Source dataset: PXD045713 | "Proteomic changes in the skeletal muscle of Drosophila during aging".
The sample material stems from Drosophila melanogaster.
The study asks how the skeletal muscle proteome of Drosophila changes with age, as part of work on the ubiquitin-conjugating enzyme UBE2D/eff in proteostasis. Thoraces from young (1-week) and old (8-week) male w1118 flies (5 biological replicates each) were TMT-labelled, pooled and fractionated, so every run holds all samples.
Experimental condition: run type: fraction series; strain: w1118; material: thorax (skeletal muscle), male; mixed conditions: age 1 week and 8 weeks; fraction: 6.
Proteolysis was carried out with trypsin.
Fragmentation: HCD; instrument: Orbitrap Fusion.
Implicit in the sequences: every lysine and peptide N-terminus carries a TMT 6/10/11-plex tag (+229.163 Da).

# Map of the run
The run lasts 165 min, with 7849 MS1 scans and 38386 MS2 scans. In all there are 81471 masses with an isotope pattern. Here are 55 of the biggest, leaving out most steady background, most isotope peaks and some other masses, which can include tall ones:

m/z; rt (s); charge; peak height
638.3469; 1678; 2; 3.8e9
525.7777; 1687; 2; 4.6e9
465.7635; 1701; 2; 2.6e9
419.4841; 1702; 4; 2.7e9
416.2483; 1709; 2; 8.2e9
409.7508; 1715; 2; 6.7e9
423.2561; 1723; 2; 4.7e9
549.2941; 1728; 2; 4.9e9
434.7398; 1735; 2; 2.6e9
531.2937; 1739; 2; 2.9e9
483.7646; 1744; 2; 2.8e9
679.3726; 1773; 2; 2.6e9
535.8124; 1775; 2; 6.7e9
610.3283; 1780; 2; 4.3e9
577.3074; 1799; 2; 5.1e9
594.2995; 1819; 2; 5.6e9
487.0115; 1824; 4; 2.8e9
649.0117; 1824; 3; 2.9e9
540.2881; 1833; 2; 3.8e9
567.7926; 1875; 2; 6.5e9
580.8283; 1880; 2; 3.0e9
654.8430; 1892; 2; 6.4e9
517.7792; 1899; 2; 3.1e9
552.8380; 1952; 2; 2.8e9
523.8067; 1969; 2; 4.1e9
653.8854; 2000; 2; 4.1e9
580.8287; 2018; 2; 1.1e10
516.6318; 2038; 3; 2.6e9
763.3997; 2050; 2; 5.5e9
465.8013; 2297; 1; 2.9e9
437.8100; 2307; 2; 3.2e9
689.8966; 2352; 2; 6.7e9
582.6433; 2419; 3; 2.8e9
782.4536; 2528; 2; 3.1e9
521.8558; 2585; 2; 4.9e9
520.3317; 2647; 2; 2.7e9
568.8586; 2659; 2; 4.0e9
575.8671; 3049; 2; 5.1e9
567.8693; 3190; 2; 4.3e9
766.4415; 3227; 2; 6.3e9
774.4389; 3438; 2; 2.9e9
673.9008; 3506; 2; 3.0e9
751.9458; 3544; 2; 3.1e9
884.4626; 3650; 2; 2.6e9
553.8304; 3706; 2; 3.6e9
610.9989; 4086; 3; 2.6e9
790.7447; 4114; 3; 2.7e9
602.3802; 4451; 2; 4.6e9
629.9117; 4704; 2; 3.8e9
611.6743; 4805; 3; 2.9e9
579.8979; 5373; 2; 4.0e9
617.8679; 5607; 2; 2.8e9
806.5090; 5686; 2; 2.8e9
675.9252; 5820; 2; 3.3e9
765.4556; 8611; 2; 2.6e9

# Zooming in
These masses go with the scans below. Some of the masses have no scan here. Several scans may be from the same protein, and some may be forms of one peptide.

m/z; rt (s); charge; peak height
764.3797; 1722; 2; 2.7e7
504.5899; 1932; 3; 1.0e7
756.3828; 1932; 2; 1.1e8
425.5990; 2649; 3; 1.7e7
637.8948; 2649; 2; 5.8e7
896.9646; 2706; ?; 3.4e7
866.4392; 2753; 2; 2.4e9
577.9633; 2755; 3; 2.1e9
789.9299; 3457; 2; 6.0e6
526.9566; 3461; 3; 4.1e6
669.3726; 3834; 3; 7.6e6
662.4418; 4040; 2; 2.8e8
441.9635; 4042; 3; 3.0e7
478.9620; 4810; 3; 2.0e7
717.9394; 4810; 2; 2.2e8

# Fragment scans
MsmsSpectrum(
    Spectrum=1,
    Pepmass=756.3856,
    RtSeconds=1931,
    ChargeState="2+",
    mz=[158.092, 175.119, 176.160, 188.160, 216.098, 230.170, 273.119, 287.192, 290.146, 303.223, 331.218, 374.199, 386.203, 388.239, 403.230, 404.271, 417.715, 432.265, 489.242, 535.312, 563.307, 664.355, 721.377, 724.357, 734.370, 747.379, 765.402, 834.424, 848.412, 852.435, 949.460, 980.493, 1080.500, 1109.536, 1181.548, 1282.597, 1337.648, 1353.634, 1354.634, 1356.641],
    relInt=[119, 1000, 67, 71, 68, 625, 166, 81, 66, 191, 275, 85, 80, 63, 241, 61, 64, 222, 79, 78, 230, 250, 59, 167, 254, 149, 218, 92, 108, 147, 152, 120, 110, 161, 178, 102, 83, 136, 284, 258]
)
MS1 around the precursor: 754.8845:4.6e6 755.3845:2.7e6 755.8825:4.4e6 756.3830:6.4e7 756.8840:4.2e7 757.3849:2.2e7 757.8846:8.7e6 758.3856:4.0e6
Assigned peaks: 158.092 [y1-NH3], 175.119 [y1], 216.098 [internal-SQ], 230.170 [whole tag], 273.119 [y2-NH3], 290.146 [y2], 303.223 [a1], 331.218 [b1], 386.203 [y3-NH3], 403.230 [y3], 404.271 [a2], 432.265 [b2], 535.312 [a3], 563.307 [b3], 664.355 [b4], 747.379 [prec-H2O²⁺], 765.402 [b5], 834.424 [b6-H2O], 848.412 [y7], 852.435 [b6], 949.460 [y8], 980.493 [b7], 1080.500 [y9], 1109.536 [b8], 1181.548 [y10], 1337.648 [b10]
Peptide call: TTMTTSQELDR
Probability: 0.99
From: Bruchpilot, isoform N (brp, A0ACD4DAP6)

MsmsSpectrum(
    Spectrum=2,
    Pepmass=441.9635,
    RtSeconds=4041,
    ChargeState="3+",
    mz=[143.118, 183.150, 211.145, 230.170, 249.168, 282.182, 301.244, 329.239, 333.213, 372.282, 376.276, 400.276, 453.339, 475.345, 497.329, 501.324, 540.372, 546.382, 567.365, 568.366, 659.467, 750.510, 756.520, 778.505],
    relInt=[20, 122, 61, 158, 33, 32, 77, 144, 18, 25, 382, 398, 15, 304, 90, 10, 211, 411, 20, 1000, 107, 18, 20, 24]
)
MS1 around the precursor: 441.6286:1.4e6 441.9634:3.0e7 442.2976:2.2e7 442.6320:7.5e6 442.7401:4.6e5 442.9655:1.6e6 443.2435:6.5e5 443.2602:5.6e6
Assigned peaks: 183.150 [internal-PL-CO], 211.145 [internal-PL], 230.170 [whole tag], 282.182 [internal-APL], 301.244 [a1], 329.239 [b1], 372.282 [a2], 376.276 [y1], 400.276 [b2], 475.345 [y2], 497.329 [b3], 540.372 [a4], 546.382 [y3], 568.366 [b4], 659.467 [y4], 750.510 [a6], 756.520 [y5], 778.505 [b6]
Peptide call: VAPAPLAVK
Probability: 0.99
From: Large ribosomal subunit protein eL8 (RpL7A, P46223)

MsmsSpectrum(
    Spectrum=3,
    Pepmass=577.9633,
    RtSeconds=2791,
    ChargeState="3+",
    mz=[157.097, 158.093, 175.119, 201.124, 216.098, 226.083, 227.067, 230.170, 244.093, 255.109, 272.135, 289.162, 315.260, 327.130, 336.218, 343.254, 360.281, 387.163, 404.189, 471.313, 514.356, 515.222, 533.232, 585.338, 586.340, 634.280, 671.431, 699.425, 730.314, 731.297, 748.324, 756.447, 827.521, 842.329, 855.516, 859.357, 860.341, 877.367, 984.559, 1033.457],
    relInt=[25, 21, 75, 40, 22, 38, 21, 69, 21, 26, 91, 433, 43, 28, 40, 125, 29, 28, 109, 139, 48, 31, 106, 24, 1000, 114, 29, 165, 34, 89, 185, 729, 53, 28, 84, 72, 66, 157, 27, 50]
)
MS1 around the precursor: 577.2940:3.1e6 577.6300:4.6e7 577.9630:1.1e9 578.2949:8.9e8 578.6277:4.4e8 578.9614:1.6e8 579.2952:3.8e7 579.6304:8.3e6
Assigned peaks: 157.097 [internal-GV], 158.093 [y1-NH3], 175.119 [y1], 216.098 [internal-NT], 230.170 [whole tag], 244.093 [internal-QD], 272.135 [y2-NH3], 289.162 [y2], 315.260 [a1], 343.254 [b1], 387.163 [y3-NH3], 404.189 [y3], 471.313 [b2], 515.222 [y4-H2O], 533.232 [y4], 586.340 [b3], 634.280 [y5], 671.431 [a4], 699.425 [b4], 730.314 [y6-H2O], 731.297 [y6-NH3], 748.324 [y6], 756.447 [b5], 827.521 [a6], 855.516 [b6], 859.357 [y7-H2O], 860.341 [y7-NH3], 877.367 [y7], 984.559 [b7], 1033.457 [y9]
Peptide call: LQDIGVENTEDNR
Probability: 0.99
From: Fructose-bisphosphate aldolase (Ald1, P07764)

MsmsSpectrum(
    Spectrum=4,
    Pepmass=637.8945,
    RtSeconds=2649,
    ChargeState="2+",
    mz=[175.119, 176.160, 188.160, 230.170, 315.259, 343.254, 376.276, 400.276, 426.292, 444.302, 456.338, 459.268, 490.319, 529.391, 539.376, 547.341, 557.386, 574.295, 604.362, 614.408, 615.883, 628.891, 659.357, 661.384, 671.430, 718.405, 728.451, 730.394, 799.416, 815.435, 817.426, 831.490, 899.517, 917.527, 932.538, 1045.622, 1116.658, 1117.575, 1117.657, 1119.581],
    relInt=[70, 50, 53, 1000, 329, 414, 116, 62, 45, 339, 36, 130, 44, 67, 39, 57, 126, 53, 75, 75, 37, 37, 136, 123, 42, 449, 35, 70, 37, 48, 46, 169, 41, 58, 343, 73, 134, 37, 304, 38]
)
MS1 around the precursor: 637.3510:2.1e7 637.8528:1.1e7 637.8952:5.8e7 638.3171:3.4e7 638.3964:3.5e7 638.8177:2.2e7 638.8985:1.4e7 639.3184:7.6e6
Assigned peaks: 230.170 [whole tag], 315.259 [a1], 343.254 [b1], 376.276 [y1], 426.292 [b2-H2O], 444.302 [b2], 490.319 [y2], 529.391 [a3], 539.376 [b3-H2O], 547.341 [y3], 557.386 [b3], 604.362 [y4], 614.408 [b4], 628.891 [prec-H2O²⁺], 661.384 [y5], 671.430 [b5], 718.405 [y6], 728.451 [b6], 831.490 [y7], 899.517 [b8], 932.538 [y8]
Peptide call: ITIGGGGNK
Probability: 0.99
From: Endoplasmic reticulum transmembrane protein (Dmel\CG13887, Q9W0M4)

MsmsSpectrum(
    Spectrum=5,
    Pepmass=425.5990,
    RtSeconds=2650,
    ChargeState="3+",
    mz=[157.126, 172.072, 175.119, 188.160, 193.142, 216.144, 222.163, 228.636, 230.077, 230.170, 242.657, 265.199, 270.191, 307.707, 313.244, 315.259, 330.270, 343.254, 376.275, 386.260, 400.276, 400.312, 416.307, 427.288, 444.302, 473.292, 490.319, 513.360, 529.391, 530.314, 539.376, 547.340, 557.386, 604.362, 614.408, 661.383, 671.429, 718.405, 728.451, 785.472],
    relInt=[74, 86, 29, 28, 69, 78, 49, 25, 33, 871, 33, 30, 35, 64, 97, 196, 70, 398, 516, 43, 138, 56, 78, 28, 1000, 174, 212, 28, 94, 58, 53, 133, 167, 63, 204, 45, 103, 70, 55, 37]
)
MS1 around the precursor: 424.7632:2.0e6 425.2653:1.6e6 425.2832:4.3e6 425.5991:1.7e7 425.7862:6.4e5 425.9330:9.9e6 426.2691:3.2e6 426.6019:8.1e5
The same neutral mass as scan 4, in a different charge state and at about the same time. The peaks in common include that scan's b5, b6, y1, y2, y3, y4, y5 and y6.
Assigned peaks: 172.072 [internal-GN], 230.170 [whole tag], 315.259 [a1], 343.254 [b1], 376.275 [y1], 416.307 [a2], 444.302 [b2], 473.292 [y2-NH3], 490.319 [y2], 529.391 [a3], 530.314 [y3-NH3], 539.376 [b3-H2O], 547.340 [y3], 557.386 [b3], 604.362 [y4], 614.408 [b4], 661.383 [y5], 671.429 [b5], 718.405 [y6], 728.451 [b6], 785.472 [b7]
Peptide call: ITIGGGGNK
Probability: 0.99
From: Endoplasmic reticulum transmembrane protein (Dmel\CG13887, Q9W0M4)

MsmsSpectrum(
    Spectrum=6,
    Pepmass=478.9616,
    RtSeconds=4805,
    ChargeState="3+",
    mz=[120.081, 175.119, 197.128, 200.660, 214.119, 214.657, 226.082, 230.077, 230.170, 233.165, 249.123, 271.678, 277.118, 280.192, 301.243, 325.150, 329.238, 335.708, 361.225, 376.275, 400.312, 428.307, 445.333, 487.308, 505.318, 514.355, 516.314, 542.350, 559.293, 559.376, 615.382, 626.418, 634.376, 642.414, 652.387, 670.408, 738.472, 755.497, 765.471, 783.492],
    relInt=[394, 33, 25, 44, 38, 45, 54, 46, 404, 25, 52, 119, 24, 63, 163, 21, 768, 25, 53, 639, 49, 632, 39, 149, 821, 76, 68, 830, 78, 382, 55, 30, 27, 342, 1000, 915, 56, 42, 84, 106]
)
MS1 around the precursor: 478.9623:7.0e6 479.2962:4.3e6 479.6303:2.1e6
Assigned peaks: 120.081 [imm F], 214.119 [internal-VN], 230.170 [whole tag], 249.123 [internal-FE-CO], 277.118 [internal-FE], 301.243 [a1], 329.238 [b1], 376.275 [y1], 400.312 [a2], 428.307 [b2], 487.308 [y2-H2O], 505.318 [y2], 514.355 [a3], 542.350 [b3], 634.376 [y3-H2O], 642.414 [a4], 652.387 [y3], 670.408 [b4], 755.497 [a5], 765.471 [y4], 783.492 [b5]
Peptide call: VVNQLFEK
Probability: 0.99
From: Large ribosomal subunit protein eL8 (RpL7A, P46223)

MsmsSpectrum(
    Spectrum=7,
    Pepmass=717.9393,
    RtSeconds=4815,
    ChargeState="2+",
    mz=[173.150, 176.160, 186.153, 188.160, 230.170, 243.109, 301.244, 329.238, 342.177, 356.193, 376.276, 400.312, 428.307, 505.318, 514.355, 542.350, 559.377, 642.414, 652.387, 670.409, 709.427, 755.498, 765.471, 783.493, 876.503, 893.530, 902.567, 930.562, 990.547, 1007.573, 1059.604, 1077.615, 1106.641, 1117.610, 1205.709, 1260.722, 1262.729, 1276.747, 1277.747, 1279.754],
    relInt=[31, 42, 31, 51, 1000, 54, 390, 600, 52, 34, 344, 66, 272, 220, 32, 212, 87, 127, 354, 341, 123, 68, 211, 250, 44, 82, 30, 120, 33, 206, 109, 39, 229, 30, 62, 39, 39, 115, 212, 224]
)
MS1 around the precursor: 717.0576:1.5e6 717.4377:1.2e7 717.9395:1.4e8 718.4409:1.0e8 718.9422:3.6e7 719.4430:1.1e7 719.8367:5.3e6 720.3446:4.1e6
The same neutral mass as scan 6, at another charge and at about the same time. Shared peaks include that scan's b2, b3, b4, b5, y1, y2, y3 and y4.
Assigned peaks: 230.170 [whole tag], 243.109 [internal-NQ], 301.244 [a1], 329.238 [b1], 342.177 [internal-VNQ], 356.193 [internal-NQL], 376.276 [y1], 400.312 [a2], 428.307 [b2], 505.318 [y2], 514.355 [a3], 542.350 [b3], 642.414 [a4], 652.387 [y3], 670.409 [b4], 709.427 [prec-NH3²⁺], 755.498 [a5], 765.471 [y4], 783.493 [b5], 876.503 [y5-NH3], 893.530 [y5], 902.567 [a6], 930.562 [b6], 990.547 [y6-NH3], 1007.573 [y6], 1059.604 [b7], 1106.641 [y7]
Peptide call: VVNQLFEK
Probability: 0.99
From: Large ribosomal subunit protein eL8 (RpL7A, P46223)

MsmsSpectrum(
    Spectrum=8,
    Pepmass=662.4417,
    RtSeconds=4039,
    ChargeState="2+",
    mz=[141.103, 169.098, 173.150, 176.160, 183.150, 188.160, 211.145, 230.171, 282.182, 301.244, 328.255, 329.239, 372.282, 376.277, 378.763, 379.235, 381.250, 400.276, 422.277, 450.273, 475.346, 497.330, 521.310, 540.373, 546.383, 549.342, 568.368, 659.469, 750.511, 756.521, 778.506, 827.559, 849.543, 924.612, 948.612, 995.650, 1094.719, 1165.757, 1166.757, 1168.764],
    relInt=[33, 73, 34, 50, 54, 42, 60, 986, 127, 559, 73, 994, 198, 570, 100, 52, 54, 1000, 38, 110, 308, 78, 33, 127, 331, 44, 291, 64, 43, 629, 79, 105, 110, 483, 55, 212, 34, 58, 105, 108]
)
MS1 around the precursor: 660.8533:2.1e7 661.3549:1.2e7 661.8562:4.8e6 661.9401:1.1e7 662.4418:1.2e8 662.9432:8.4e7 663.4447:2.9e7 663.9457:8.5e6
The same neutral mass as scan 2, at another charge and at about the same time. The peaks in common include scan 2's b3, b4, b6, y1, y2, y3, y4 and y5.
Assigned peaks: 141.103 [internal-AP-CO], 169.098 [internal-AP], 183.150 [internal-PL-CO], 211.145 [internal-PL], 230.171 [whole tag], 282.182 [internal-APL], 301.244 [a1], 329.239 [b1], 372.282 [a2], 376.277 [y1], 378.763 [y5²⁺], 379.235 [internal-PAPL], 381.250 [internal-PLAV], 400.276 [b2], 450.273 [internal-PAPLA], 475.346 [y2], 497.330 [b3], 540.373 [a4], 546.383 [y3], 549.342 [internal-PAPLAV], 568.368 [b4], 659.469 [y4], 750.511 [a6], 756.521 [y5], 778.506 [b6], 827.559 [y6], 849.543 [b7], 924.612 [y7], 948.612 [b8], 995.650 [y8]
Peptide call: VAPAPLAVK
Probability: 0.99
From: Large ribosomal subunit protein eL8 (RpL7A, P46223)

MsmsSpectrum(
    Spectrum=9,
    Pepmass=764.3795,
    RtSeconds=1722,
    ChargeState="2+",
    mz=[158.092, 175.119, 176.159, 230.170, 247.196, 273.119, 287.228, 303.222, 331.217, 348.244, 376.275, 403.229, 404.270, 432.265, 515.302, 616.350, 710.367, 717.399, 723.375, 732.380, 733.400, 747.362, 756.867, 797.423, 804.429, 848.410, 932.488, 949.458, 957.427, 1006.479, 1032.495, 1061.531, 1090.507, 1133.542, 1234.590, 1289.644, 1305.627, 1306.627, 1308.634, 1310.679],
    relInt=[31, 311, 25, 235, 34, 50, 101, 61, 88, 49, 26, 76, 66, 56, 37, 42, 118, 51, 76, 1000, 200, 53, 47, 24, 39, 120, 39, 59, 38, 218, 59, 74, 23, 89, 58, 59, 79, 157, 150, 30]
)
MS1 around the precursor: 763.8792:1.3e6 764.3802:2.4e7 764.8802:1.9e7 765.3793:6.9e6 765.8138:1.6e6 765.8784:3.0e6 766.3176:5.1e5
Relative to scan 1, this peptide measures about 15.99 Da heavier. Shared peaks include scan 1's b1, b2, y1, y3, y7 and y8.
Assigned peaks: 158.092 [y1-NH3], 175.119 [y1], 230.170 [whole tag], 273.119 [y2-NH3], 303.222 [a1], 331.217 [b1], 403.229 [y3], 404.270 [a2], 432.265 [b2], 515.302 [b3-CH4SO], 616.350 [b4-CH4SO], 717.399 [b5-CH4SO], 732.380 [prec-CH4SO²⁺], 747.362 [y6], 804.429 [b6-CH4SO], 848.410 [y7], 932.488 [b7-CH4SO], 949.458 [y8], 1032.495 [y9-CH4SO], 1061.531 [b8-CH4SO], 1133.542 [y10-CH4SO], 1289.644 [b10-CH4SO]
Peptide call: TTM(ox)TTSQELDR
Probability: 0.99
From: Bruchpilot, isoform N (brp, A0ACD4DAP6)

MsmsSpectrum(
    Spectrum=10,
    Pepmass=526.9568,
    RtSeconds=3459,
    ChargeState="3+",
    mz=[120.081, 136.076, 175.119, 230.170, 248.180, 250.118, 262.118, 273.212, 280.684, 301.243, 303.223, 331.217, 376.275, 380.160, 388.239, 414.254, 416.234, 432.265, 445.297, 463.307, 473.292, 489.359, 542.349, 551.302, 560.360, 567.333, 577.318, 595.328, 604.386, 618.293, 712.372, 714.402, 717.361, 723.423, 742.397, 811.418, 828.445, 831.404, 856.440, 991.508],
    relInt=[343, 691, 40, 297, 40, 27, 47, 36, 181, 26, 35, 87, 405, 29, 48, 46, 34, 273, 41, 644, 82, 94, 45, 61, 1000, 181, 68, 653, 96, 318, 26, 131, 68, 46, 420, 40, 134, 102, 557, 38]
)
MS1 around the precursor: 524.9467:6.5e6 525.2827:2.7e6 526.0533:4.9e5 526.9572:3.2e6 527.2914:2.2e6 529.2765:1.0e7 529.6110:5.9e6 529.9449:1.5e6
Assigned peaks: 120.081 [imm F], 136.076 [imm Y], 230.170 [whole tag], 262.118 [internal-FN], 280.684 [y3²⁺], 303.223 [a1], 331.217 [b1], 376.275 [y1], 414.254 [b2-H2O], 432.265 [b2], 445.297 [y2-H2O], 463.307 [y2], 542.349 [y3-H2O], 560.360 [y3], 567.333 [a3], 577.318 [b3-H2O], 595.328 [b3], 714.402 [a4], 723.423 [y4], 742.397 [b4], 828.445 [a5], 856.440 [b5]
Peptide call: TTYFNYPSK
Probability: 0.99
From: Fructose-bisphosphate aldolase (Ald1, P07764)

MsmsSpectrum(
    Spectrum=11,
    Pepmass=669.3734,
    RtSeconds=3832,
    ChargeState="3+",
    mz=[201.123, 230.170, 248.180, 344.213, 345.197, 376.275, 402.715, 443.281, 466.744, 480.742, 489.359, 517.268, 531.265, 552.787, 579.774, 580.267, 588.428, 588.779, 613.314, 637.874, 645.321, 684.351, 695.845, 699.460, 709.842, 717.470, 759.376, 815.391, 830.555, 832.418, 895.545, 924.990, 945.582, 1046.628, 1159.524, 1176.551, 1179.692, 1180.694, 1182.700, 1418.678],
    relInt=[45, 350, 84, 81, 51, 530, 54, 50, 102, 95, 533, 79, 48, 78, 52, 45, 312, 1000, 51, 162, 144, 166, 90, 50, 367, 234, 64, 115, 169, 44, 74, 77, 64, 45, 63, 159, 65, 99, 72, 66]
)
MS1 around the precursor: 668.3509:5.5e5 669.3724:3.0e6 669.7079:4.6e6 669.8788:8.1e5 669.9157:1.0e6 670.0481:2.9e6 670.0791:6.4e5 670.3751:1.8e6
Assigned peaks: 230.170 [whole tag], 345.197 [b1], 376.275 [y1], 480.742 [b6²⁺], 489.359 [y2], 531.265 [b7²⁺], 579.774 [b8-H2O²⁺], 580.267 [b8-NH3²⁺], 588.428 [y3], 588.779 [b8²⁺], 613.314 [b3-NH3], 645.321 [b9²⁺], 684.351 [b4-NH3], 699.460 [y4-H2O], 709.842 [b10²⁺], 717.470 [y4], 759.376 [b11²⁺], 815.391 [b5-NH3], 830.555 [y5], 832.418 [b5], 945.582 [y6], 1046.628 [y7], 1159.524 [b8-NH3], 1176.551 [b8], 1418.678 [b10]
Peptide call: DREAMQTDLEVLK
Probability: 0.99
From: Bruchpilot, isoform N (brp, A0ACD4DAP6)

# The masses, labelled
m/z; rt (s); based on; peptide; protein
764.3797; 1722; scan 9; TTM(ox)TTSQELDR; brp
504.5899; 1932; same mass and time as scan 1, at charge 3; TTMTTSQELDR; brp
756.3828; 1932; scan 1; TTMTTSQELDR; brp
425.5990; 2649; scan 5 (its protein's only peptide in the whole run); ITIGGGGNK; Endoplasmic reticulum transmembrane protein (Q9W0M4) (rests on one peptide)
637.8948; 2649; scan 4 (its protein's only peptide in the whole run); ITIGGGGNK; Endoplasmic reticulum transmembrane protein (Q9W0M4) (rests on one peptide)
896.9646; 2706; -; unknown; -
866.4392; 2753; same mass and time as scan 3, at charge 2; LQDIGVENTEDNR; Ald1
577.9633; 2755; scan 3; LQDIGVENTEDNR; Ald1
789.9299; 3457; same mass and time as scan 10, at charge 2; TTYFNYPSK; Ald1
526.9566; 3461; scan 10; TTYFNYPSK; Ald1
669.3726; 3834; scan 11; DREAMQTDLEVLK; brp
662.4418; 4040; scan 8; VAPAPLAVK; RpL7A
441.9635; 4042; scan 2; VAPAPLAVK; RpL7A
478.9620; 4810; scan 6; VVNQLFEK; RpL7A
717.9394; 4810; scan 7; VVNQLFEK; RpL7A

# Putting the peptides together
- Scans 1, 9 and 11: 2 peptides of Bruchpilot, isoform N (brp, A0ACD4DAP6). These scans cover residues 1074-1084 and 1319-1331 of its 2243 residues.
- Scans 2, 6, 7 and 8: 2 peptides of Large ribosomal subunit protein eL8 (RpL7A, P46223). These scans cover residues 17-25 and 32-39 of its 271 residues.
- Scans 3 and 10: 2 peptides of Fructose-bisphosphate aldolase (Ald1, P07764). These scans cover residues 2-10 and 44-56 of its 361 residues.